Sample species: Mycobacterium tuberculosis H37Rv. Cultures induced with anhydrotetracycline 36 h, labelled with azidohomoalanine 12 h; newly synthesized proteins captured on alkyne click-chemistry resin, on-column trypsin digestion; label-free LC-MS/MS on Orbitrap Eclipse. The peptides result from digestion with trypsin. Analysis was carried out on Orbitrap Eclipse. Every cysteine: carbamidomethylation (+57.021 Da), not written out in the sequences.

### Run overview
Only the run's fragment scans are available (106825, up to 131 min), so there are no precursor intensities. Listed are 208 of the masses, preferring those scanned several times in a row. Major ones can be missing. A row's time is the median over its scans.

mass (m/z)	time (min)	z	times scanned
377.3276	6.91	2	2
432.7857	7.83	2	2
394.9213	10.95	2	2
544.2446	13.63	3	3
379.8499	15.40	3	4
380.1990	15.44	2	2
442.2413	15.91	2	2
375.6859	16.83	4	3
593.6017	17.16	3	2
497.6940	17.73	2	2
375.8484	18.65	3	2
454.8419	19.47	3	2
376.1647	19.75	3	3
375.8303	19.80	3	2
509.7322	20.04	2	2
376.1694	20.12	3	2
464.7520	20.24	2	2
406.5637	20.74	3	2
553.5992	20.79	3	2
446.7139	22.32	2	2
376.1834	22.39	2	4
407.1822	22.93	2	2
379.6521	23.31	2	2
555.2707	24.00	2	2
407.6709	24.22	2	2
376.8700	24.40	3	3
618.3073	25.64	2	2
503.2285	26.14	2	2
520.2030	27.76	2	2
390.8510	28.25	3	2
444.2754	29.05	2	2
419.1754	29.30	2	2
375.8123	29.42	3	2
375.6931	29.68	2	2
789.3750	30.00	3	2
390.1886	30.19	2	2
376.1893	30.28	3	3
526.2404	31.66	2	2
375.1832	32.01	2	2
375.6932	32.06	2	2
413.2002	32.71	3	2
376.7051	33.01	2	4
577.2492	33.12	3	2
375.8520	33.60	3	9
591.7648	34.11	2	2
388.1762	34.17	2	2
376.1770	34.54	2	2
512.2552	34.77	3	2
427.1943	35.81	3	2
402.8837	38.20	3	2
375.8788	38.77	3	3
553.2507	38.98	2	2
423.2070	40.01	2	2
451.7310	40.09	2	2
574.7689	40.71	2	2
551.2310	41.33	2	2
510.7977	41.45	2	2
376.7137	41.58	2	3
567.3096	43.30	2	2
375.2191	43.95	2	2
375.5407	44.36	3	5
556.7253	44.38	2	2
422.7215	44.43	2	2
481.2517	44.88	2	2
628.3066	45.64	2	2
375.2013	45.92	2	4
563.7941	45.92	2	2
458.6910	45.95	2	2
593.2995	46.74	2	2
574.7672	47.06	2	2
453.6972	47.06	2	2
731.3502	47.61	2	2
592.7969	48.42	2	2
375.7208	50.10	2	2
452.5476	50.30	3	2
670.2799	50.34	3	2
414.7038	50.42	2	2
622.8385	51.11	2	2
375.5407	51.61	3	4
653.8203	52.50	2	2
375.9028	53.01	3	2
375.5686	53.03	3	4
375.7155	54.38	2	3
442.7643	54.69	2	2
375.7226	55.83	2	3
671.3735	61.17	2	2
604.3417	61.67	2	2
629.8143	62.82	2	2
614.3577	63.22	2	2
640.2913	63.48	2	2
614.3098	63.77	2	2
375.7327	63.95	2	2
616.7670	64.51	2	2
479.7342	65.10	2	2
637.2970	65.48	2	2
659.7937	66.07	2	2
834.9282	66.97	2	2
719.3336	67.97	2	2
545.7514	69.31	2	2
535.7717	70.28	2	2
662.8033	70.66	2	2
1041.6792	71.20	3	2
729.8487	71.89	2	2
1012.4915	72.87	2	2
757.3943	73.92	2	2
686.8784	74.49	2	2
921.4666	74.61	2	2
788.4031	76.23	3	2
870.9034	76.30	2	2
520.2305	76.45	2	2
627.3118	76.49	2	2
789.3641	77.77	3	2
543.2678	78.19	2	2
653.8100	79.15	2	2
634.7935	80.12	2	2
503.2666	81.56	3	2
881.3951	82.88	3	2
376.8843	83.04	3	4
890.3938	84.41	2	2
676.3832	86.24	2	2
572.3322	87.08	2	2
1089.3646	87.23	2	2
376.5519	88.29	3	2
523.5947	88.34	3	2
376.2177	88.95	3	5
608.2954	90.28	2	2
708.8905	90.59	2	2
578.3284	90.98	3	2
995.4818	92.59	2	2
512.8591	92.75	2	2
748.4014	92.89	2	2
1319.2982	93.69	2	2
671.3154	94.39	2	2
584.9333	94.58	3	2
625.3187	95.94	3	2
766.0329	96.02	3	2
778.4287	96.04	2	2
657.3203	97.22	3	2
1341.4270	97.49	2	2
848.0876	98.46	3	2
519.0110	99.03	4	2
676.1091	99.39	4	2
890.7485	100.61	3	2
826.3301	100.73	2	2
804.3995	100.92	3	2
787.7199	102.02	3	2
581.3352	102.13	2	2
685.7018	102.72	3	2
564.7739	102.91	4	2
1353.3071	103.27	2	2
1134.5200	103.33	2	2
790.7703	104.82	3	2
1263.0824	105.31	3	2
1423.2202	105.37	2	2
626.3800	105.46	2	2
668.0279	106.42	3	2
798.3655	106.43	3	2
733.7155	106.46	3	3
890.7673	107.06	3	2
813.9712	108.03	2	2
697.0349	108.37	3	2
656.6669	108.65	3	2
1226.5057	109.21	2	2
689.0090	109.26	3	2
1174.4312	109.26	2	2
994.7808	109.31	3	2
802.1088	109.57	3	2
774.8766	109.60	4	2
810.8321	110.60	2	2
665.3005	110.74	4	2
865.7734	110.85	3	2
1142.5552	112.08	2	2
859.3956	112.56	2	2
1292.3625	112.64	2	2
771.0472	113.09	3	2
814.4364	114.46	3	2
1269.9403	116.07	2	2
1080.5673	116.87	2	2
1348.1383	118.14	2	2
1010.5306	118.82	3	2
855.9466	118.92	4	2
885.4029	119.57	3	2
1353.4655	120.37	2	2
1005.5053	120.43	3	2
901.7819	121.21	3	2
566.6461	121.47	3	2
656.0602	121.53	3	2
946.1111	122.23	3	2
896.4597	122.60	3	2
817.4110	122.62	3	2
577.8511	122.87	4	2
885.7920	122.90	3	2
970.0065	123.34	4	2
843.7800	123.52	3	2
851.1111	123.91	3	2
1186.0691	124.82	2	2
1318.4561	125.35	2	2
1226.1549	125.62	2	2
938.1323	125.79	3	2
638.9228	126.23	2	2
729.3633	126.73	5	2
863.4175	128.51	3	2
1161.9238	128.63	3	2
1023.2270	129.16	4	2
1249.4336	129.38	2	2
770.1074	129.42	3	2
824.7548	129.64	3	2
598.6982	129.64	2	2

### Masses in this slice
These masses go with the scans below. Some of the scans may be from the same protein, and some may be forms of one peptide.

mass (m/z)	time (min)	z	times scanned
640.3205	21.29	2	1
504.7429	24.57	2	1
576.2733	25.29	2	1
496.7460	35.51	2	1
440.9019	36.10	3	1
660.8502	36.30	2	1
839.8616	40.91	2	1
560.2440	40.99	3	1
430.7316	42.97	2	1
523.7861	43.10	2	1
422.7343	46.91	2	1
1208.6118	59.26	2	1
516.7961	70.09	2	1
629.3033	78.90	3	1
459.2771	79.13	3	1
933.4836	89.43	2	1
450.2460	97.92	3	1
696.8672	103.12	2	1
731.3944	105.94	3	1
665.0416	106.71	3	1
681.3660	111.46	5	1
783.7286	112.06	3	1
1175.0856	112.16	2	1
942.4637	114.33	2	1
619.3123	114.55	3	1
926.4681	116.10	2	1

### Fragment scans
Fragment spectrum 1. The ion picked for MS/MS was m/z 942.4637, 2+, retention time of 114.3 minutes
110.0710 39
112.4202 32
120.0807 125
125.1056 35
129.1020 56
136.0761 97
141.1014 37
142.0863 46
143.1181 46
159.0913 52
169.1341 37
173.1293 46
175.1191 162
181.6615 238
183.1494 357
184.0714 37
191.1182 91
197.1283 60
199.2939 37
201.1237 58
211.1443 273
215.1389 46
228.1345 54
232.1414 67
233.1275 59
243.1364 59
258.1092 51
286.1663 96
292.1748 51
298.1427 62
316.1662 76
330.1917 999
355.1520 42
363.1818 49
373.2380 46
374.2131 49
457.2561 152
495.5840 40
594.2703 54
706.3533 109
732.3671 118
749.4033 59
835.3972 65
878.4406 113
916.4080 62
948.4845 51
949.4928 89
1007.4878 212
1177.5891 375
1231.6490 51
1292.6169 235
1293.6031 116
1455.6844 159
Proposed peptide: AFPLYDGLEEW[+31.9898]SLVGR 85%
Source protein: Serine hydroxymethyltransferase 1 (glyA1, P9WGI9)
Fragment matches: [(120.0807, "F immonium"), (136.0761, "Y immonium"), (159.0913, "W immonium"), (175.1191, "y1"), (191.1182, "a2"), (232.1414, "y2"), (316.1662, "b3"), (732.3671, "y6-NH3"), (749.4033, "y6"), (878.4406, "y7"), (1007.4878, "y8"), (1177.5891, "y10"), (1292.6169, "y11"), (1455.6844, "y12")]

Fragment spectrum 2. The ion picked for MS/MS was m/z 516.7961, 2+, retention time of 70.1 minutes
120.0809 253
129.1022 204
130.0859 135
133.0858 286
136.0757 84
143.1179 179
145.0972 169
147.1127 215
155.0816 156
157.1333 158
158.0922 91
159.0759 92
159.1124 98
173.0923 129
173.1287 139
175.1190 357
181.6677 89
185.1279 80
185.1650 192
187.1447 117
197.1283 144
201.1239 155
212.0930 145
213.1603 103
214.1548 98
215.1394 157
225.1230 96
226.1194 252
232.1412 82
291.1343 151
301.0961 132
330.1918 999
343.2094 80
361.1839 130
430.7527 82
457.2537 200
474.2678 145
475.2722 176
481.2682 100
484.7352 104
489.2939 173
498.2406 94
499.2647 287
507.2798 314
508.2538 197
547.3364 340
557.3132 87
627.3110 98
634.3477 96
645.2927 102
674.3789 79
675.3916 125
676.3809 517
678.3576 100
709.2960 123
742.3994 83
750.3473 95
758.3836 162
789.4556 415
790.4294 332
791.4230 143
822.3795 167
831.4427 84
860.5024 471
Proposed peptide: ATALEFRPK 99%
Source protein: Serine hydroxymethyltransferase 1 (glyA1, P9WGI9)
Fragment matches: [(120.0809, "F immonium"), (129.1022, "y1-H2O"), (130.0859, "y1-NH3"), (145.0972, "a2"), (147.1127, "y1"), (155.0816, "b2-H2O"), (173.0923, "b2"), (226.1194, "b3-H2O"), (430.7527, "y7²⁺"), (481.2682, "y8²⁺"), (547.3364, "y4"), (676.3809, "y5"), (789.4556, "y6"), (860.5024, "y7")]

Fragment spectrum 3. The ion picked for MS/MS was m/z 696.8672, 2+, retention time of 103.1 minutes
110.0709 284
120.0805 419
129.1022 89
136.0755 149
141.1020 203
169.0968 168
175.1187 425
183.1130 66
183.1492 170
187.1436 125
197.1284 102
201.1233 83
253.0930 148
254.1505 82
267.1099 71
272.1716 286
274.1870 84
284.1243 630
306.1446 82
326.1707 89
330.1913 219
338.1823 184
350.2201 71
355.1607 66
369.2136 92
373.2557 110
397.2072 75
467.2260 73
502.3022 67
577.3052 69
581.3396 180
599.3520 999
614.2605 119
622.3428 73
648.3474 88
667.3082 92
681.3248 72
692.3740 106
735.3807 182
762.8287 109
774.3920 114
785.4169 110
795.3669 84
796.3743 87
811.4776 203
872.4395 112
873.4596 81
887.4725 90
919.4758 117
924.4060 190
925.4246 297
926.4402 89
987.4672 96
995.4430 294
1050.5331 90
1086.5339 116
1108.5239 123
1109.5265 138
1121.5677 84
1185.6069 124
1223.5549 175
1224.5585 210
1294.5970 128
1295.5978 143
Proposed peptide: ISAAYLNWLADR 90%
Source protein: Trehalose monomycolate exporter MmpL3 (mmpL3, P9WJV5)
Fragment matches: [(136.0755, "Y immonium"), (175.1187, "y1"), (183.1130, "b2-H2O"), (201.1233, "b2"), (254.1505, "b3-H2O"), (774.3920, "y6"), (887.4725, "y7"), (919.4758, "b8"), (1050.5331, "y8"), (1121.5677, "y9")]
Looks chimeric with: LVHDVGALVVVDHSAAAPYR (3+), giving y2 338.1823, b3 350.2201, y5 577.3052, y6 648.3474, b7 692.3740, y7 735.3807, y8 872.4395, y9 987.4672, y10 1086.5339, y11 1185.6069

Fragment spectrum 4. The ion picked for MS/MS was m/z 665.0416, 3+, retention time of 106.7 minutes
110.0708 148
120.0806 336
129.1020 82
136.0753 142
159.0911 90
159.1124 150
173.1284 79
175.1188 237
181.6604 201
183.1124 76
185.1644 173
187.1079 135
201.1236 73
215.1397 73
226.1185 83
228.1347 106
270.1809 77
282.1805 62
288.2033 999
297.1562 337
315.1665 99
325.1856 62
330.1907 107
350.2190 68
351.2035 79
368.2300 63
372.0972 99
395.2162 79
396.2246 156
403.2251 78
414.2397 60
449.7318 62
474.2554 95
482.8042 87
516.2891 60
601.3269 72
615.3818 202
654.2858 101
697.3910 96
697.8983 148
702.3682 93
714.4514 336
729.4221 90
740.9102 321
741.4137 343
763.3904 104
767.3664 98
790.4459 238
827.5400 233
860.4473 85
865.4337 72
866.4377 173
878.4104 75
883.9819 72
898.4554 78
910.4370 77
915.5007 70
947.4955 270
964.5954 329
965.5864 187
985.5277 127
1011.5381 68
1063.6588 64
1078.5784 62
Proposed peptide: AGVSVVSGGTDVHLVLVDLR 99%
Source protein: Serine hydroxymethyltransferase 1 (glyA1, P9WGI9)
Fragment matches: [(110.0708, "H immonium"), (159.1124, "VS-CO internal"), (175.1188, "y1"), (187.1079, "VS internal"), (228.1347, "b3"), (288.2033, "y2"), (297.1562, "b4-H2O"), (315.1665, "b4"), (350.2190, "VHL internal"), (396.2246, "b5-H2O"), (403.2251, "y3"), (414.2397, "b5"), (482.8042, "y8²⁺"), (615.3818, "y5"), (697.3910, "y13²⁺"), (697.8983, "y13²⁺+i"), (714.4514, "y6"), (740.9102, "y14²⁺"), (741.4137, "y14²⁺+i"), (790.4459, "y15²⁺"), (827.5400, "y7"), (964.5954, "y8"), (1063.6588, "y9")]

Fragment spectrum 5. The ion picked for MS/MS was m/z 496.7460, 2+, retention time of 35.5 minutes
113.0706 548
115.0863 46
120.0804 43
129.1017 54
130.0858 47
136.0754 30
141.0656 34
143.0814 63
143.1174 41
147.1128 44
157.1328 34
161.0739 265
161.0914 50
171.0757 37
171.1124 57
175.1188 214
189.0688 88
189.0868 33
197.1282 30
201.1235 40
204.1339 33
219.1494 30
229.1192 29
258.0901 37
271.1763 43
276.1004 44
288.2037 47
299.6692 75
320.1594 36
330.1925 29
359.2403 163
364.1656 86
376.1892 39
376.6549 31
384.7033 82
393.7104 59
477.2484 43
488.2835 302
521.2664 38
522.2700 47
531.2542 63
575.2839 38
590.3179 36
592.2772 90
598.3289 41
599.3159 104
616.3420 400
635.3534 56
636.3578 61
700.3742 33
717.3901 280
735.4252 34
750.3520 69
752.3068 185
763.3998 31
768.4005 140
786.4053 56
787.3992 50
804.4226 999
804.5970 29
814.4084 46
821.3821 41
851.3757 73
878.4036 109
Proposed peptide: GMSTQEAIR 99%
Source protein: Trehalose monomycolate exporter MmpL3 (mmpL3, P9WJV5)
Fragment matches: [(161.0739, "a2"), (161.0914, "ST-CO internal"), (171.0757, "ST-H2O internal"), (175.1188, "y1"), (189.0688, "b2"), (189.0868, "ST internal"), (258.0901, "b3-H2O"), (271.1763, "y2-NH3"), (276.1004, "b3"), (288.2037, "y2"), (299.6692, "y5-H2O²⁺"), (359.2403, "y3"), (393.7104, "y7-H2O²⁺"), (488.2835, "y4"), (598.3289, "y5-H2O"), (599.3159, "y5-NH3"), (616.3420, "y5"), (717.3901, "y6"), (786.4053, "y7-H2O"), (787.3992, "y7-NH3"), (804.4226, "y7")]
Looks chimeric with: AAVCDICGK (2+), giving b2 143.0814, y1 147.1128, y2 204.1339, y3 364.1656, y4 477.2484, y5 592.2772, y6 752.3068, y7 851.3757

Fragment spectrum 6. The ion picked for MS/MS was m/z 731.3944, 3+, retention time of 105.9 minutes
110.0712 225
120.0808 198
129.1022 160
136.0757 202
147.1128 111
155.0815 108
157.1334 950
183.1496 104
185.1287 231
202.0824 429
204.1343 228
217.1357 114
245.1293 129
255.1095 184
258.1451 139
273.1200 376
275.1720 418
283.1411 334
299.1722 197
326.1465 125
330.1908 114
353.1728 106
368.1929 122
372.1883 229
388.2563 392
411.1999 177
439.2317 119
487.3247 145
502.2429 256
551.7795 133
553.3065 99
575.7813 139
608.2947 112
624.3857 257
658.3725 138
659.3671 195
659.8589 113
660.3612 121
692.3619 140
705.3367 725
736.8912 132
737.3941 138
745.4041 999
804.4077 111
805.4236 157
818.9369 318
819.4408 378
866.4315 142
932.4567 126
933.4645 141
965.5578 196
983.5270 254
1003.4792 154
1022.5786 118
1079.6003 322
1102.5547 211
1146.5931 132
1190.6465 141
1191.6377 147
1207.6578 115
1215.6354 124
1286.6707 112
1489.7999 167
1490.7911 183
Proposed peptide: AINSAVFPGQQGGPLMHVIAGK 99%
Source protein: Serine hydroxymethyltransferase 1 (glyA1, P9WGI9)
Fragment matches: [(110.0712, "H immonium"), (120.0808, "F immonium"), (129.1022, "y1-H2O"), (147.1128, "y1"), (155.0815, "PG internal"), (157.1334, "a2"), (185.1287, "b2"), (202.0824, "NS internal"), (204.1343, "y2"), (217.1357, "FP-CO internal"), (245.1293, "FP internal"), (255.1095, "NSA-H2O internal"), (258.1451, "y3-NH3"), (273.1200, "NSA internal"), (275.1720, "y3"), (283.1411, "PGQ internal"), (299.1722, "b3"), (368.1929, "b4-H2O"), (372.1883, "NSAV internal"), (388.2563, "y4"), (411.1999, "PGQQ internal"), (439.2317, "b5-H2O"), (487.3247, "y5"), (624.3857, "y6"), (659.8589, "y13-NH3²⁺"), (660.3612, "y13-NH3²⁺+i"), (736.8912, "y15-NH3²⁺"), (737.3941, "y15-NH3²⁺+i"), (745.4041, "y15²⁺"), (818.9369, "y16²⁺"), (819.4408, "y16²⁺+i"), (965.5578, "y9"), (1022.5786, "y10"), (1079.6003, "y11"), (1190.6465, "y12-NH3"), (1207.6578, "y12"), (1489.7999, "y15"), (1490.7911, "y15+i")]
Looks chimeric with: FSRPGLPVEYLQVPSASMGR (3+), giving b6 658.3725, y7 705.3367, y8 804.4077, b9 983.5270, b10 1146.5931

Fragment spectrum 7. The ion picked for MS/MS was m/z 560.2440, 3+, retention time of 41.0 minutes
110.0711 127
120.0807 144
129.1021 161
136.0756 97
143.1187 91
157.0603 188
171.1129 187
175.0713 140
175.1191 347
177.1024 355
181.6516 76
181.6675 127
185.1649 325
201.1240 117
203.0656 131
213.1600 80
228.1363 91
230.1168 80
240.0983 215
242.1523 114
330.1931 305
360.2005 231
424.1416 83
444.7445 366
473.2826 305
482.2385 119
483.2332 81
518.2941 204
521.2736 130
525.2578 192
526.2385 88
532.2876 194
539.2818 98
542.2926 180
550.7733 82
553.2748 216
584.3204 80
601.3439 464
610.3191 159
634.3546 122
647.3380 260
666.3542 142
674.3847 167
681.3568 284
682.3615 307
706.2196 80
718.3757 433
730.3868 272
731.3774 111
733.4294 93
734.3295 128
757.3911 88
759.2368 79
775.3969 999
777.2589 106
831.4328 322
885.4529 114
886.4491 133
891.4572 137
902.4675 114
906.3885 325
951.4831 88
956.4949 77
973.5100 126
Proposed peptide: SDGDDSEAATEQLNAR 99%
Source protein: Trehalose monomycolate exporter MmpL3 (mmpL3, P9WJV5)
Fragment matches: [(175.0713, "a2"), (175.1191, "y1"), (203.0656, "b2"), (360.2005, "y3"), (473.2826, "y4"), (584.3204, "y5-NH3"), (601.3439, "y5"), (706.2196, "b7"), (730.3868, "y6"), (759.2368, "b8-H2O"), (777.2589, "b8"), (831.4328, "y7"), (885.4529, "y8-NH3"), (902.4675, "y8"), (956.4949, "y9-NH3"), (973.5100, "y9")]

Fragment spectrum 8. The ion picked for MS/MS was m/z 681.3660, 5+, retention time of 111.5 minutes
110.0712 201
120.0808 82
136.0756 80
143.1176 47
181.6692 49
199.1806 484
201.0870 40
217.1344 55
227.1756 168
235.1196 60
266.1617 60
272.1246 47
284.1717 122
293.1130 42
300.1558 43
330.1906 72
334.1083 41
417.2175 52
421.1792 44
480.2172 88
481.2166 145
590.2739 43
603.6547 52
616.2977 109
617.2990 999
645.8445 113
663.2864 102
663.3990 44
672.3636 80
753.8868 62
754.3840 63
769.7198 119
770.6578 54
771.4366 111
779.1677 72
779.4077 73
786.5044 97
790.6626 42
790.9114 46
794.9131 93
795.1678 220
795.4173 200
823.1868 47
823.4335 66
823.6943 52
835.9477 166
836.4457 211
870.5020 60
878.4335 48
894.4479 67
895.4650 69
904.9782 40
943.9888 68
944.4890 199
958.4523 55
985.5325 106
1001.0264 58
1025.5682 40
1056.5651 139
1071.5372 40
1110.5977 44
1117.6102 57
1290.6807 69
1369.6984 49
Proposed peptide: LLVDM[+15.9949]AHFAGLVAAGLHPSPVPHADVVSTTVHK 90%
Source protein: Serine hydroxymethyltransferase 1 (glyA1, P9WGI9)
Fragment matches: [(110.0712, "H immonium"), (120.0808, "F immonium"), (199.1806, "a2"), (227.1756, "b2"), (266.1617, "y2-H2O"), (284.1717, "y2"), (334.1083, "DM[+15.9949]A internal"), (645.8445, "y12²⁺"), (672.3636, "y6"), (771.4366, "y7"), (835.9477, "y16²⁺"), (836.4457, "y16²⁺+i"), (870.5020, "y8"), (895.4650, "y17-H2O²⁺"), (985.5325, "y9"), (1056.5651, "y10"), (1071.5372, "b10"), (1290.6807, "y12")]

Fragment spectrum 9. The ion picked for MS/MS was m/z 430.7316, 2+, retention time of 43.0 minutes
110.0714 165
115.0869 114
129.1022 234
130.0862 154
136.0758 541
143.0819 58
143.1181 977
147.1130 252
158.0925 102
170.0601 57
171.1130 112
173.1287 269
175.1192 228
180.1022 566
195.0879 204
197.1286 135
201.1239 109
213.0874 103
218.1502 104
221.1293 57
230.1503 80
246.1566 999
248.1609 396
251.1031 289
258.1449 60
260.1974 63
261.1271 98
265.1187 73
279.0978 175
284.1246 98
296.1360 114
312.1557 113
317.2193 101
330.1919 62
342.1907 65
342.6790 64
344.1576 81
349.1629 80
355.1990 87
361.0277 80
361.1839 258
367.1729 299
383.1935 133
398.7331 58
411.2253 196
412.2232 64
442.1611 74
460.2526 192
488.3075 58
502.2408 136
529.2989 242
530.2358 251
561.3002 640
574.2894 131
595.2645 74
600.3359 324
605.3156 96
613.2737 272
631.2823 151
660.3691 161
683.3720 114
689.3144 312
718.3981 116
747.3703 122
Proposed peptide: LM[+15.9949]APDVAK 90%
Source protein: Serine hydroxymethyltransferase 1 (glyA1, P9WGI9)
Fragment matches: [(129.1022, "y1-H2O"), (130.0862, "y1-NH3"), (147.1130, "y1"), (197.1286, "b2-CH4SO"), (201.1239, "y2-NH3"), (218.1502, "y2"), (261.1271, "b2"), (317.2193, "y3"), (398.7331, "precursor-CH4SO²⁺"), (529.2989, "y5"), (600.3359, "y6"), (683.3720, "y7-CH4SO"), (747.3703, "y7")]
Looks chimeric with: HGTAYTVTVDAR (3+), giving y1 175.1192, b2 195.0879, y2 246.1566, b3 296.1360, y3 361.1839, b4 367.1729, y4 460.2526, b5 530.2358, y5 561.3002, b6 631.2823, y6 660.3691

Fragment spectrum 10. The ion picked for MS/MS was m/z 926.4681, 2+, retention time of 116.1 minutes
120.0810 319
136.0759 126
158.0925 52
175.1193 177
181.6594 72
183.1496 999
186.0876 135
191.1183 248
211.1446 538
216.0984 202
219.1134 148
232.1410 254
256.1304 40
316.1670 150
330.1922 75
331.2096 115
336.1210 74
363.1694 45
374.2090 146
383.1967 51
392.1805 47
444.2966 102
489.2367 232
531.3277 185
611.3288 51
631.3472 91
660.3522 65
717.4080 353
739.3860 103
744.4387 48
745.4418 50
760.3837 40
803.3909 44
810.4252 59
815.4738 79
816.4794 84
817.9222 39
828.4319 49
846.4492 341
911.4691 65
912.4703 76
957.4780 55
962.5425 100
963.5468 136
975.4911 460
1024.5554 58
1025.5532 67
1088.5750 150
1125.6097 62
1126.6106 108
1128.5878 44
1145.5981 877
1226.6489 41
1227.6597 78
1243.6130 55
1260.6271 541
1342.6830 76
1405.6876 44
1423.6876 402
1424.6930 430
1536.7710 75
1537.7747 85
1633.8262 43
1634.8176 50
Against scan 1, this peptide measures about 31.99 Da lighter. The peaks in common include that scan's b3, y1 and y2. Shifted by that mass: scan 1's y6 to 717.4080, y7 to 846.4492, y8 to 975.4911, y10 to 1145.5981, y11 to 1260.6271.
Proposed peptide: AFPLYDGLEEWSLVGR 99%
Source protein: Serine hydroxymethyltransferase 1 (glyA1, P9WGI9)
Fragment matches: [(120.0810, "F immonium"), (136.0759, "Y immonium"), (158.0925, "y1-NH3"), (175.1193, "y1"), (183.1496, "PL-CO internal"), (191.1183, "a2"), (211.1446, "PL internal"), (219.1134, "b2"), (232.1410, "y2"), (316.1670, "b3"), (331.2096, "y3"), (336.1210, "YDG internal"), (374.2090, "PLY internal"), (392.1805, "LYD internal"), (444.2966, "y4"), (489.2367, "PLYD internal"), (531.3277, "y5"), (717.4080, "y6"), (760.3837, "y13-NH3²⁺"), (828.4319, "y7-H2O"), (846.4492, "y7"), (957.4780, "y8-H2O"), (975.4911, "y8"), (1088.5750, "y9"), (1145.5981, "y10"), (1260.6271, "y11"), (1405.6876, "y12-H2O"), (1423.6876, "y12"), (1424.6930, "y12+i"), (1536.7710, "y13"), (1537.7747, "y13+i"), (1633.8262, "y14"), (1634.8176, "y14+i")]

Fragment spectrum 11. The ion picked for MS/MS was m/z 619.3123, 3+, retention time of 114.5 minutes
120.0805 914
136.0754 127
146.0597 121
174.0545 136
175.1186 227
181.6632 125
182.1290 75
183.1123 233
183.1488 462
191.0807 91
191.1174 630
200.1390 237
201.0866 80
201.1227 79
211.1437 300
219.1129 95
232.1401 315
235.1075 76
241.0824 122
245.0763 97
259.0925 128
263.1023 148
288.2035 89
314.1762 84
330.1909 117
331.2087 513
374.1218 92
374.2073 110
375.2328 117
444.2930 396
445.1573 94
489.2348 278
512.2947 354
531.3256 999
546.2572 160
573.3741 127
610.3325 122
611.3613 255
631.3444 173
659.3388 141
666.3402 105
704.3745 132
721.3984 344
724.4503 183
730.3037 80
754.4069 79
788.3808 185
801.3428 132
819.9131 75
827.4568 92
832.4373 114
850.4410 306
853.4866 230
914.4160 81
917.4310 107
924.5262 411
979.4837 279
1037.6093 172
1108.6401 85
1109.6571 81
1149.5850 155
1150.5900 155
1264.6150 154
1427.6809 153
Relative to scan 10, this peptide measures about 3.99 Da heavier. Recurring here: that scan's b2, y1, y2, y3, y4 and y5. Moved by the same mass: scan 10's y6 to 721.3984, y7 to 850.4410, y8 to 979.4837, y10 to 1149.5850, y11 to 1264.6150.
Proposed peptide: AFPLYDGLEEW[+3.9949]SLVGR 90%
Source protein: Serine hydroxymethyltransferase 1 (glyA1, P9WGI9)
Fragment matches: [(120.0805, "F immonium"), (136.0754, "Y immonium"), (175.1186, "y1"), (183.1123, "SL-H2O internal"), (183.1488, "PL-CO internal"), (191.1174, "a2"), (201.1227, "SL internal"), (211.1437, "PL internal"), (219.1129, "b2"), (232.1401, "y2"), (241.0824, "EE-H2O internal"), (259.0925, "EE internal"), (331.2087, "y3"), (374.2073, "PLY internal"), (444.2930, "y4"), (489.2348, "PLYD internal"), (531.3256, "y5"), (546.2572, "PLYDG internal"), (659.3388, "PLYDGL internal"), (704.3745, "y6-NH3"), (721.3984, "y6"), (832.4373, "y7-H2O"), (850.4410, "y7"), (979.4837, "y8"), (1149.5850, "y10"), (1150.5900, "y10+i"), (1264.6150, "y11"), (1427.6809, "y12")]

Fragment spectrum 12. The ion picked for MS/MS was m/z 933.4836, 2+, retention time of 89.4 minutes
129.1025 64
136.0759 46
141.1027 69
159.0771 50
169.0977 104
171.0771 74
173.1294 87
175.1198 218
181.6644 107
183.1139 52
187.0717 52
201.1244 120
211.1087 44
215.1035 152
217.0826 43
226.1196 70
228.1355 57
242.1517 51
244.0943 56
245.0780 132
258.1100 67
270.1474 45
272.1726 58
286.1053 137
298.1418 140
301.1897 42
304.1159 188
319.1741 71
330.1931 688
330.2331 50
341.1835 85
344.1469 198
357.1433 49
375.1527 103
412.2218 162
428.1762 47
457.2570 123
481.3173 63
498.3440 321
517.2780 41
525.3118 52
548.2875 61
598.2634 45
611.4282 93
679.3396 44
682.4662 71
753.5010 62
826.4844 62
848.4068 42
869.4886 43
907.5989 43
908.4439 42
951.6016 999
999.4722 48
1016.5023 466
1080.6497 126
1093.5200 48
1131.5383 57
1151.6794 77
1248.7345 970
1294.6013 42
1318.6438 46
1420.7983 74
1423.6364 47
Proposed peptide: STDAAGDPAEPTAALPIIR 99%
Source protein: Trehalose monomycolate exporter MmpL3 (mmpL3, P9WJV5)
Fragment matches: [(141.1027, "PA-CO internal"), (159.0771, "DA-CO internal"), (169.0977, "PA internal"), (171.0771, "b2-H2O"), (175.1198, "y1"), (187.0717, "DA internal"), (217.0826, "TD internal"), (244.0943, "AGD internal"), (258.1100, "DAA internal"), (270.1474, "PTA internal"), (286.1053, "b3-H2O"), (298.1418, "PAE internal"), (304.1159, "b3"), (341.1835, "PTAA internal"), (357.1433, "b4-H2O"), (375.1527, "b4"), (428.1762, "b5-H2O"), (481.3173, "y4-NH3"), (498.3440, "y4"), (611.4282, "y5"), (682.4662, "y6"), (753.5010, "y7"), (951.6016, "y9"), (1080.6497, "y10"), (1151.6794, "y11"), (1248.7345, "y12"), (1420.7983, "y14")]

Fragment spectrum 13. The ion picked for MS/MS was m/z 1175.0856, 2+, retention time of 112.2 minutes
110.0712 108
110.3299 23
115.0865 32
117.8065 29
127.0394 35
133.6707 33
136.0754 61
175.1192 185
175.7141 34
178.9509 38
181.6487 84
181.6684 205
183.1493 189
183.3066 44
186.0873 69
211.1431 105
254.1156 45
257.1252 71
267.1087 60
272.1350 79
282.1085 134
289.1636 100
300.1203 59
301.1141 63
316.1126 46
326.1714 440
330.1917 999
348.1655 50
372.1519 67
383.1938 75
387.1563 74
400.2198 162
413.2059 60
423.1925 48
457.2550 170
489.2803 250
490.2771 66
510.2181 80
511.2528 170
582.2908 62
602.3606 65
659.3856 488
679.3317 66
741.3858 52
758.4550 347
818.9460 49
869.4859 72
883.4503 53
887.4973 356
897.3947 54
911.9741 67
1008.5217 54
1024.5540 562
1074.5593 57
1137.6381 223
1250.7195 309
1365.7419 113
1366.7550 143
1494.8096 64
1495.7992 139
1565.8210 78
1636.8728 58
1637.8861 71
Proposed peptide: DSPLDGQAAEDLLHEVGITVNR 99%
Source protein: Serine hydroxymethyltransferase 1 (glyA1, P9WGI9)
Fragment matches: [(110.0712, "H immonium"), (175.1192, "y1"), (183.1493, "PL-CO internal"), (186.0873, "GQ internal"), (211.1431, "PL internal"), (257.1252, "GQA internal"), (267.1087, "HE internal"), (272.1350, "y2-NH3"), (282.1085, "b3-H2O"), (289.1636, "y2"), (300.1203, "b3"), (301.1141, "DGQ internal"), (316.1126, "AED internal"), (326.1714, "PLD internal"), (372.1519, "DGQA internal"), (383.1938, "PLDG internal"), (413.2059, "b4"), (489.2803, "y4"), (510.2181, "b5-H2O"), (511.2528, "PLDGQ internal"), (582.2908, "PLDGQA internal"), (602.3606, "y5"), (659.3856, "y6"), (758.4550, "y7"), (818.9460, "y15²⁺"), (869.4859, "y8-H2O"), (887.4973, "y8"), (1024.5540, "y9"), (1137.6381, "y10"), (1250.7195, "y11"), (1365.7419, "y12"), (1366.7550, "y12+i"), (1494.8096, "y13"), (1565.8210, "y14"), (1636.8728, "y15"), (1637.8861, "y15+i")]

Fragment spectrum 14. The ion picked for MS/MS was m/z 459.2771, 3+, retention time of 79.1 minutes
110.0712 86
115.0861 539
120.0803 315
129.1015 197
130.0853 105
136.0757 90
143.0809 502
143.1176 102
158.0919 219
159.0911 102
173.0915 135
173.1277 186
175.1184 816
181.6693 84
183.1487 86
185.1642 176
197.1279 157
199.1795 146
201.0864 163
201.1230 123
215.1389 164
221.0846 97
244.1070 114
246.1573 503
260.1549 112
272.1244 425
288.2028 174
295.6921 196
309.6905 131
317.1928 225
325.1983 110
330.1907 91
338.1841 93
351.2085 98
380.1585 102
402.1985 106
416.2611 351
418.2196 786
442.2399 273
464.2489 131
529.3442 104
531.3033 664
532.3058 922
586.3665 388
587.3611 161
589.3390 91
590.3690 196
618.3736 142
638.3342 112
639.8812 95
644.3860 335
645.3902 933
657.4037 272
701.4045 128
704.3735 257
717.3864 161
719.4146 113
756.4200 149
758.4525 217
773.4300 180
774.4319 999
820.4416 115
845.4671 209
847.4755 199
Proposed peptide: PARPPVTAGLVAAR 99%
Source protein: Trehalose monomycolate exporter MmpL3 (mmpL3, P9WJV5)
Fragment matches: [(158.0919, "y1-NH3"), (175.1184, "y1"), (246.1573, "y2"), (260.1549, "b5²⁺"), (309.6905, "b6²⁺"), (317.1928, "y3"), (325.1983, "b3"), (351.2085, "b7-H2O²⁺"), (416.2611, "y4"), (529.3442, "y5"), (586.3665, "y6"), (618.3736, "b6"), (639.8812, "y13²⁺"), (657.4037, "y7"), (701.4045, "b7-H2O"), (719.4146, "b7"), (758.4525, "y8"), (773.4300, "b8-NH3"), (847.4755, "b9")]

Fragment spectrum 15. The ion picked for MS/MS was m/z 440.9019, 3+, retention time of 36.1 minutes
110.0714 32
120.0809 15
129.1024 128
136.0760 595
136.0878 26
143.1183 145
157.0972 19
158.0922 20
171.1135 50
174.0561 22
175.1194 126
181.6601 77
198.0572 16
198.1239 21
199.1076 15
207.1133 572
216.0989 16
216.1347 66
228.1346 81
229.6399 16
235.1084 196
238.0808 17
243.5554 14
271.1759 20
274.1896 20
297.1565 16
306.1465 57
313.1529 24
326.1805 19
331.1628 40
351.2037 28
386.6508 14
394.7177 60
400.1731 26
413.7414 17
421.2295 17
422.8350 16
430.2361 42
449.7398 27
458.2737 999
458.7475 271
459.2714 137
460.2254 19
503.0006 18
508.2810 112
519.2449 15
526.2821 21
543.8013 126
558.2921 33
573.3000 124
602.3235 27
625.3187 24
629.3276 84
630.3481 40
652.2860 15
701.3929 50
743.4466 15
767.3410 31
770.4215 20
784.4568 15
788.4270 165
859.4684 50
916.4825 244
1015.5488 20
Proposed peptide: AYAVGASKDPSVR 99%
Source protein: Trehalose monomycolate exporter MmpL3 (mmpL3, P9WJV5)
Fragment matches: [(129.1024, "VG-CO internal"), (136.0760, "Y immonium"), (143.1183, "AV-CO internal"), (157.0972, "VG internal"), (158.0922, "y1-NH3"), (171.1135, "AV internal"), (175.1194, "y1"), (198.1239, "SK-H2O internal"), (207.1133, "a2"), (216.0989, "GAS internal"), (216.1347, "SK internal"), (228.1346, "AVG internal"), (229.6399, "y4²⁺"), (235.1084, "b2"), (274.1896, "y2"), (306.1465, "b3"), (313.1529, "SKD-H2O internal"), (331.1628, "SKD internal"), (351.2037, "y6²⁺"), (394.7177, "y7²⁺"), (421.2295, "y8-H2O²⁺"), (430.2361, "y8²⁺"), (449.7398, "y9-H2O²⁺"), (458.2737, "y4"), (458.7475, "y9²⁺"), (508.2810, "y10²⁺"), (543.8013, "y11²⁺"), (573.3000, "y5"), (701.3929, "y6"), (770.4215, "y7-H2O"), (788.4270, "y7"), (859.4684, "y8"), (916.4825, "y9"), (1015.5488, "y10")]

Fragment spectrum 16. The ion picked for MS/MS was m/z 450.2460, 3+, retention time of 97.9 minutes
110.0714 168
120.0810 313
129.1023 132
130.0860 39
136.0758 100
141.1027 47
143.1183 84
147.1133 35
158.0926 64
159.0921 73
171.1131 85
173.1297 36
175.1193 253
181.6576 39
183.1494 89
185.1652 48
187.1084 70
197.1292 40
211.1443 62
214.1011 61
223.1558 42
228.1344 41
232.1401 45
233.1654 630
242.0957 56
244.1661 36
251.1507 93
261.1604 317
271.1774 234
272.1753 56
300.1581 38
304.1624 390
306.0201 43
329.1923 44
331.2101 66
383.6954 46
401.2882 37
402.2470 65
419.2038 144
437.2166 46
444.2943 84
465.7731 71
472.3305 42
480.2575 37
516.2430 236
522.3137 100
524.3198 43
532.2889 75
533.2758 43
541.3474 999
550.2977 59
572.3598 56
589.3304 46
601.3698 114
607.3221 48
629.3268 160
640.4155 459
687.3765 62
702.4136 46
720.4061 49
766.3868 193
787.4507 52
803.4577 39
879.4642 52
Proposed peptide: IGLGEIHLPDER 99%
Source protein: Trehalose monomycolate exporter MmpL3 (mmpL3, P9WJV5)
Fragment matches: [(110.0714, "H immonium"), (143.1183, "a2"), (158.0926, "y1-NH3"), (171.1131, "b2"), (175.1193, "y1"), (228.1344, "GLG internal"), (300.1581, "LGE internal"), (304.1624, "y2"), (383.6954, "y6²⁺"), (437.2166, "GEIH internal"), (465.7731, "b9²⁺"), (516.2430, "y4"), (533.2758, "y9²⁺"), (629.3268, "y5"), (720.4061, "b7"), (766.3868, "y6"), (879.4642, "y7")]
Looks chimeric with: FIVPLVGR (2+), giving y2 232.1401, b2 261.1604, y3 331.2101, y4 444.2943, y5 541.3474, y6 640.4155

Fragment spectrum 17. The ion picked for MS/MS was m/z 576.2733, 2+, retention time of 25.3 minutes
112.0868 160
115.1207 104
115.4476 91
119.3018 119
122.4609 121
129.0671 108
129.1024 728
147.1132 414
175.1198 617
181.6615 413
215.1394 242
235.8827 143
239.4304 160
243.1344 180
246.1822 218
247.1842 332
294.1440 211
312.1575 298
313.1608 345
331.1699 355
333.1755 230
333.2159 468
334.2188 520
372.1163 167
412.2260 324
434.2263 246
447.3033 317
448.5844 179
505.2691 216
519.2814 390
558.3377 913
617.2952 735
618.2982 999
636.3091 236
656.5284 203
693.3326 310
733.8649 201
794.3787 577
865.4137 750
Proposed peptide: ASQATGMATADK 99%
Source protein: Trehalose monomycolate exporter MmpL3 (mmpL3, P9WJV5)
Fragment matches: [(129.1024, "y1-H2O"), (147.1132, "y1"), (333.1755, "y3"), (434.2263, "y4"), (505.2691, "y5"), (618.2982, "y6-H2O"), (636.3091, "y6"), (693.3326, "y7"), (794.3787, "y8"), (865.4137, "y9")]

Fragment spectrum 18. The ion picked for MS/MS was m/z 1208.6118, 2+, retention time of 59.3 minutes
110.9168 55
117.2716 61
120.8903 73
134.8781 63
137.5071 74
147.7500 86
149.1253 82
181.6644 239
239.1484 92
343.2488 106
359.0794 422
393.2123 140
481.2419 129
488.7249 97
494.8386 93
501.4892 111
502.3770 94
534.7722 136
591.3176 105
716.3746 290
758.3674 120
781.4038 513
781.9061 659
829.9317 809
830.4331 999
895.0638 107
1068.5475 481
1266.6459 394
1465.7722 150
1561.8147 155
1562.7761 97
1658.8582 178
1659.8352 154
Proposed peptide: SVQSPASTPPPTPTPPSAPSAGQTR 60%
Source protein: Trehalose monomycolate exporter MmpL3 (mmpL3, P9WJV5), if the peptide is right
Fragment matches: [(393.2123, "TPPP internal"), (481.2419, "b5-H2O"), (591.3176, "PPPTPT internal"), (716.3746, "y7"), (758.3674, "b8"), (781.4038, "y16²⁺"), (781.9061, "y16²⁺+i"), (829.9317, "y17²⁺"), (830.4331, "y17²⁺+i"), (1068.5475, "y11"), (1266.6459, "y13"), (1561.8147, "y16"), (1658.8582, "y17")]

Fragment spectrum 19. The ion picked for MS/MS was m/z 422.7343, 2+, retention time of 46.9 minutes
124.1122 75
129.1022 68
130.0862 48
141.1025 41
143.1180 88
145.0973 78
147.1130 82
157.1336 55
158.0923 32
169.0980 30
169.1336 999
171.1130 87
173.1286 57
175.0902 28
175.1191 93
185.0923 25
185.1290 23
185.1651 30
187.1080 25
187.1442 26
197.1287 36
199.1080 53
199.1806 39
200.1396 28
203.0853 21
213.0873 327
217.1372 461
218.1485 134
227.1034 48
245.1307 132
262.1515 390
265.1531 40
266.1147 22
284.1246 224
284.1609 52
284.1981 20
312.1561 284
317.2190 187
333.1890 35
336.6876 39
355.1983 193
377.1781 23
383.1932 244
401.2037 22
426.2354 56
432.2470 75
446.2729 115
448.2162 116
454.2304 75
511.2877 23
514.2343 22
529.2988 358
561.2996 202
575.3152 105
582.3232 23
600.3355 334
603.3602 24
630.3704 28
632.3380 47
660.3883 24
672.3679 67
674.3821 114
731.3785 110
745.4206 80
Against scan 9, the neutral mass is about 15.99 Da lighter. Recurring here: scan 9's y1, y2, y3, y5 and y6. Shifted by that mass: scan 9's b2 to 245.1307, y7 to 731.3785.
Proposed peptide: LMAPDVAK 99%
Source protein: Serine hydroxymethyltransferase 1 (glyA1, P9WGI9)
Fragment matches: [(129.1022, "y1-H2O"), (130.0862, "y1-NH3"), (147.1130, "y1"), (200.1396, "y2-H2O"), (217.1372, "a2"), (218.1485, "y2"), (245.1307, "b2"), (265.1531, "y5²⁺"), (284.1246, "APD internal"), (312.1561, "PDV internal"), (317.2190, "y3"), (383.1932, "APDV internal"), (432.2470, "y4"), (511.2877, "y5-H2O"), (529.2988, "y5"), (582.3232, "y6-H2O"), (600.3355, "y6"), (731.3785, "y7")]

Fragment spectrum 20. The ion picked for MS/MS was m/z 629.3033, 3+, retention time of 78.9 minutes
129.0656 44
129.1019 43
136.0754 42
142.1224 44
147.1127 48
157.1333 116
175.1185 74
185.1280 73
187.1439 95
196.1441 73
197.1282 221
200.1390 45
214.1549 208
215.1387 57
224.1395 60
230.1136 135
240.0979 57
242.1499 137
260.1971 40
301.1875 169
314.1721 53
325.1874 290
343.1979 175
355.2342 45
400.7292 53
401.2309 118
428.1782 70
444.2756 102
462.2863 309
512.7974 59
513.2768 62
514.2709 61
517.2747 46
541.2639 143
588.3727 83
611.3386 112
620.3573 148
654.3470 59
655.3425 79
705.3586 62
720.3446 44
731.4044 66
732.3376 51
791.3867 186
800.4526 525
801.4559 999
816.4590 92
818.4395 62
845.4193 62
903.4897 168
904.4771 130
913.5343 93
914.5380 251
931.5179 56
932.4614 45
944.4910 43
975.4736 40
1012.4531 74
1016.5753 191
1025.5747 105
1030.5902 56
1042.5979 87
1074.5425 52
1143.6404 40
Proposed peptide: FREEIAEGYDTETAVR 60%
Source protein: Trehalose monomycolate exporter MmpL3 (mmpL3, P9WJV5), if the peptide is right
Fragment matches: [(136.0754, "Y immonium"), (175.1185, "y1"), (791.3867, "y7"), (932.4614, "b8")]
Looks chimeric with: LTQLPDTNIIK (2+), giving y1 147.1127, b2 215.1387, y2 260.1971, b3 343.1979, y5 588.3727, y7 800.4526, y8 913.5343

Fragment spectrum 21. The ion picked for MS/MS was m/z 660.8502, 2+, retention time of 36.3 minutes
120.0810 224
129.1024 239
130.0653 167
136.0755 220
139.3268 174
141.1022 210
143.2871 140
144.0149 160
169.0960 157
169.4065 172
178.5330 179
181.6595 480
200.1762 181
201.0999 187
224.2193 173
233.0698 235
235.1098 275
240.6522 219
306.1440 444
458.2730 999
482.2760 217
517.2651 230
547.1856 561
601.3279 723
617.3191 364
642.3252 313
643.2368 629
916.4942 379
Same neutral mass as scan 15, in a different charge state and at about the same time. Shared peaks include that scan's b2, b3, y4 and y9.
Proposed peptide: AYAVGASKDPSVR 90%
Source protein: Trehalose monomycolate exporter MmpL3 (mmpL3, P9WJV5)
Fragment matches: [(136.0755, "Y immonium"), (235.1098, "b2"), (306.1440, "b3"), (458.2730, "y4"), (916.4942, "y9")]

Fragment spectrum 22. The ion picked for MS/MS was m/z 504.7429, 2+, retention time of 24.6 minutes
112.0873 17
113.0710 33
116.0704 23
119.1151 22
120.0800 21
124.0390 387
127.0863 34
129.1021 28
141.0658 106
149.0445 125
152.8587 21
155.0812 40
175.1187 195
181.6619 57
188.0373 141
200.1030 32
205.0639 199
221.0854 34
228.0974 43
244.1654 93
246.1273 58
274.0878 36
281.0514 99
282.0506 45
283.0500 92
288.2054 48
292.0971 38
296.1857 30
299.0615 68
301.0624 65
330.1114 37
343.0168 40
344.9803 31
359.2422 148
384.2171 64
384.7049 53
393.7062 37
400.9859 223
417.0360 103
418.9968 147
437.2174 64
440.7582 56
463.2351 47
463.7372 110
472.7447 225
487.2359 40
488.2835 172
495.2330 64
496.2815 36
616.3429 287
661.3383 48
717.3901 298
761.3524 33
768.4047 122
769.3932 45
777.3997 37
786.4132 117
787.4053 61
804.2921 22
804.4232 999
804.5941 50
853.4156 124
Relative to scan 5, this peptide measures about 15.99 Da heavier. The peaks in common include scan 5's y1, y2, y3, y4, y5, y6 and y7. Shifted by that mass: that scan's b2 to 205.0639, b3 to 292.0971.
Proposed peptide: GM[+15.9949]STQEAIR 99%
Source protein: Trehalose monomycolate exporter MmpL3 (mmpL3, P9WJV5)
Fragment matches: [(112.0873, "R-NH3 immonium"), (141.0658, "b2-CH4SO"), (175.1187, "y1"), (205.0639, "b2"), (228.0974, "b3-CH4SO"), (274.0878, "b3-H2O"), (288.2054, "y2"), (292.0971, "b3"), (359.2422, "y3"), (393.7062, "y7-H2O²⁺"), (472.7447, "precursor-CH4SO²⁺"), (488.2835, "y4"), (616.3429, "y5"), (717.3901, "y6"), (786.4132, "y7-H2O"), (804.4232, "y7")]

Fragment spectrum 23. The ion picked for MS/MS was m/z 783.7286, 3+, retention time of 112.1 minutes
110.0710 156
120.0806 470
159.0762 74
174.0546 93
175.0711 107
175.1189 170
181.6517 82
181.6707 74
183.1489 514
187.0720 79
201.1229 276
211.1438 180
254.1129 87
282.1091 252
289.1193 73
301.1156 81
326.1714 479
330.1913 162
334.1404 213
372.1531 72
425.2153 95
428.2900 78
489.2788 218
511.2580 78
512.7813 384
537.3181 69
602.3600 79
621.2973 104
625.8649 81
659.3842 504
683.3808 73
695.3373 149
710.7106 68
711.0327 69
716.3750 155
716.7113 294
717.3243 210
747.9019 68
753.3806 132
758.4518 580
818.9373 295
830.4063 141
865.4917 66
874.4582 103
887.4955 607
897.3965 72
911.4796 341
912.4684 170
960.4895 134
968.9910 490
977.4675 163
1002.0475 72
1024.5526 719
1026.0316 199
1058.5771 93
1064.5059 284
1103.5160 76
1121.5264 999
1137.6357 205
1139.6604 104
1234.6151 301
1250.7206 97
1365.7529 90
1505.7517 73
The same neutral mass as scan 13, at another charge and at about the same time. Recurring here: scan 13's y6, y7, y8, y9, y10, y11, y12 and y15²⁺.
Proposed peptide: DSPLDGQAAEDLLHEVGITVNR 99%
Source protein: Serine hydroxymethyltransferase 1 (glyA1, P9WGI9)
Fragment matches: [(110.0710, "H immonium"), (175.0711, "a2"), (175.1189, "y1"), (183.1489, "PL-CO internal"), (201.1229, "TV internal"), (211.1438, "PL internal"), (282.1091, "b3-H2O"), (301.1156, "DGQ internal"), (326.1714, "PLD internal"), (330.1913, "y6²⁺"), (372.1531, "DGQA internal"), (489.2788, "y4"), (512.7813, "y9²⁺"), (602.3600, "y5"), (625.8649, "y11²⁺"), (659.3842, "y6"), (683.3808, "y12²⁺"), (716.3750, "y20³⁺"), (716.7113, "y20³⁺+i"), (747.9019, "y13²⁺"), (758.4518, "y7"), (818.9373, "y15²⁺"), (874.4582, "y16-NH3²⁺"), (887.4955, "y8"), (911.4796, "y17²⁺"), (968.9910, "y18²⁺"), (1024.5526, "y9"), (1137.6357, "y10"), (1250.7206, "y11"), (1365.7529, "y12")]
Looks chimeric with: DAFLGSFLYEYSR (2+), giving b2 187.0720, b3 334.1404, y3 425.2153, y5 717.3243, y6 830.4063, y7 977.4675, y8 1064.5059, y9 1121.5264, y10 1234.6151

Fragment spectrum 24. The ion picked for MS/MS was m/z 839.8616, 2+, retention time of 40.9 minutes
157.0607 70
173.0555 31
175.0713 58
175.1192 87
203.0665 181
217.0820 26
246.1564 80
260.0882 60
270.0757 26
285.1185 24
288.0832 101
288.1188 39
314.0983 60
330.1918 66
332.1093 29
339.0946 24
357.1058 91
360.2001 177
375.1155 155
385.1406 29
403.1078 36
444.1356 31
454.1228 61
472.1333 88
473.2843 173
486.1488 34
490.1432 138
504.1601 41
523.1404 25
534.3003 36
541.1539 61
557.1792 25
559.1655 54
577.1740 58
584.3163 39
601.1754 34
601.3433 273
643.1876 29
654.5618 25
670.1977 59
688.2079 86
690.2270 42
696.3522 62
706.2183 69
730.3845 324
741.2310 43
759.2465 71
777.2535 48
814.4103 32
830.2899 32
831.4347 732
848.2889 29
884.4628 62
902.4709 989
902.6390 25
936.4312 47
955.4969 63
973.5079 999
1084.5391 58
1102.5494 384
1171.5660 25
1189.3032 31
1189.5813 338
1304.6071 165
Same neutral mass as scan 7, in a different charge state and at about the same time. Shared peaks include that scan's y1, y3, y4, y5, y6, y7, y8 and y9.
Proposed peptide: SDGDDSEAATEQLNAR 99%
Source protein: Trehalose monomycolate exporter MmpL3 (mmpL3, P9WJV5)
Fragment matches: [(173.0555, "DG internal"), (175.0713, "a2"), (175.1192, "y1"), (203.0665, "b2"), (217.0820, "SE internal"), (246.1564, "y2"), (260.0882, "b3"), (288.0832, "DGD internal"), (288.1188, "SEA internal"), (314.0983, "DSE-H2O internal"), (332.1093, "DSE internal"), (357.1058, "b4-H2O"), (360.2001, "y3"), (375.1155, "b4"), (403.1078, "DGDD internal"), (472.1333, "b5-H2O"), (473.2843, "y4"), (490.1432, "b5"), (559.1655, "b6-H2O"), (577.1740, "b6"), (584.3163, "y5-NH3"), (601.3433, "y5"), (688.2079, "b7-H2O"), (706.2183, "b7"), (730.3845, "y6"), (759.2465, "b8-H2O"), (777.2535, "b8"), (814.4103, "y7-NH3"), (831.4347, "y7"), (848.2889, "b9"), (884.4628, "y8-H2O"), (902.4709, "y8"), (955.4969, "y9-H2O"), (973.5079, "y9"), (1084.5391, "y10-H2O"), (1102.5494, "y10"), (1171.5660, "y11-H2O"), (1189.5813, "y11"), (1304.6071, "y12")]

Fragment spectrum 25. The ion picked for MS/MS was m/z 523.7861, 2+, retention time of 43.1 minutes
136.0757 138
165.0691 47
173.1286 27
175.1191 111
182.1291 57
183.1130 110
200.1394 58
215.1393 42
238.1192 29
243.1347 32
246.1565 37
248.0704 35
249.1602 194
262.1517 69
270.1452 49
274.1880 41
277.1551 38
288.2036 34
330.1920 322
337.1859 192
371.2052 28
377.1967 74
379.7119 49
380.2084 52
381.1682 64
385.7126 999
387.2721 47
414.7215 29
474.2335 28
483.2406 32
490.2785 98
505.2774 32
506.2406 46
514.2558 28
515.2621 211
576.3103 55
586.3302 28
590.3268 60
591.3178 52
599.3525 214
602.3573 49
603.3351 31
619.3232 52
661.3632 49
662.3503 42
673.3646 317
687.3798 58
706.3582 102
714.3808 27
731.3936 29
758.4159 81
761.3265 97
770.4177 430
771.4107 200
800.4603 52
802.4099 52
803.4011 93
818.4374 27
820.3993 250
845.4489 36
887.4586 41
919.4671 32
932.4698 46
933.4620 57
Proposed peptide: YLPPTNSVR 98%
Source protein: Trehalose monomycolate exporter MmpL3 (mmpL3, P9WJV5)
Fragment matches: [(136.0757, "Y immonium"), (175.1191, "y1"), (249.1602, "a2"), (274.1880, "y2"), (277.1551, "b2"), (337.1859, "y6²⁺"), (377.1967, "y7-NH3²⁺"), (385.7126, "y7²⁺"), (576.3103, "y5"), (673.3646, "y6"), (770.4177, "y7")]
Looks chimeric with: QVNSELMAR (2+), giving y2 246.1565, y4 490.2785, y5 619.3232, y6 706.3582, y7 820.3993, y8 919.4671

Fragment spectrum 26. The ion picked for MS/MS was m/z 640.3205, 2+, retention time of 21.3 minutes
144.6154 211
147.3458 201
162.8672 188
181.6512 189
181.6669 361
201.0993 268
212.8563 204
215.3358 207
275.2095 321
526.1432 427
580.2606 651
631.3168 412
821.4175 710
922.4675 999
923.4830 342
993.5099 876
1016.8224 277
Compared with scan 17, this peptide measures about 128.09 Da heavier. Moved by the same mass: that scan's y1 to 275.2095 (y2 here), y7 to 821.4175 (y8 here), y8 to 922.4675 (y9 here), y9 to 993.5099 (y10 here).
Proposed peptide: ASQATGMATADKK 90%
Source protein: Trehalose monomycolate exporter MmpL3 (mmpL3, P9WJV5)
Fragment matches: [(275.2095, "y2"), (631.3168, "precursor-H2O²⁺"), (821.4175, "y8"), (922.4675, "y9"), (993.5099, "y10")]

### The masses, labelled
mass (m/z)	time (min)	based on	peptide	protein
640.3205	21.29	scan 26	ASQATGMATADKK	mmpL3
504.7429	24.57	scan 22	GM[+15.9949]STQEAIR	mmpL3
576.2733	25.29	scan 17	ASQATGMATADK	mmpL3
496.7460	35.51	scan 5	GMSTQEAIR	mmpL3
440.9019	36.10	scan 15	AYAVGASKDPSVR	mmpL3
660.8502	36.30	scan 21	AYAVGASKDPSVR	mmpL3
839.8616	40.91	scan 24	SDGDDSEAATEQLNAR	mmpL3
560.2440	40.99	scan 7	SDGDDSEAATEQLNAR	mmpL3
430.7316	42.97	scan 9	LM[+15.9949]APDVAK	glyA1
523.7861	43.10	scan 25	YLPPTNSVR	mmpL3
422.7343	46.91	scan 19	LMAPDVAK	glyA1
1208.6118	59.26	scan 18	SVQSPASTPPPTPTPPSAPSAGQTR (uncertain)	mmpL3, if the peptide is right
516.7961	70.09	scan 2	ATALEFRPK	glyA1
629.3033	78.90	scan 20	FREEIAEGYDTETAVR (uncertain)	mmpL3, if the peptide is right
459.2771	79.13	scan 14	PARPPVTAGLVAAR	mmpL3
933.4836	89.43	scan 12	STDAAGDPAEPTAALPIIR	mmpL3
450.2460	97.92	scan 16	IGLGEIHLPDER	mmpL3
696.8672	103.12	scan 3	ISAAYLNWLADR	mmpL3
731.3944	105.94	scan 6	AINSAVFPGQQGGPLMHVIAGK	glyA1
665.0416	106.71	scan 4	AGVSVVSGGTDVHLVLVDLR	glyA1
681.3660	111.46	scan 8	LLVDM[+15.9949]AHFAGLVAAGLHPSPVPHADVVSTTVHK	glyA1
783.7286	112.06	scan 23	DSPLDGQAAEDLLHEVGITVNR	glyA1
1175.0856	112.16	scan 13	DSPLDGQAAEDLLHEVGITVNR	glyA1
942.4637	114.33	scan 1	AFPLYDGLEEW[+31.9898]SLVGR	glyA1
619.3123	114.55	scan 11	AFPLYDGLEEW[+3.9949]SLVGR	glyA1
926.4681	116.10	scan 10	AFPLYDGLEEWSLVGR	glyA1

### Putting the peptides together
- Scans 1, 2, 4, 6, 8, 9, 10, 11, 13, 19 and 23: 7 peptides of Serine hydroxymethyltransferase 1 (glyA1, P9WGI9). These scans cover residues 170-178, 207-239, 258-279, 309-358 and 423-438 of its 438 residues.
- Scans 3, 5, 7, 12, 14, 15, 16, 17, 21, 22, 24, 25 and 26: 10 peptides of Trehalose monomycolate exporter MmpL3 (mmpL3, P9WJV5). These scans cover residues 114-126, 359-370, 426-434, 497-509, 656-664, 744-755, 764-777 and 882-916 of its 944 residues. Scans 18 and 20 may belong here too.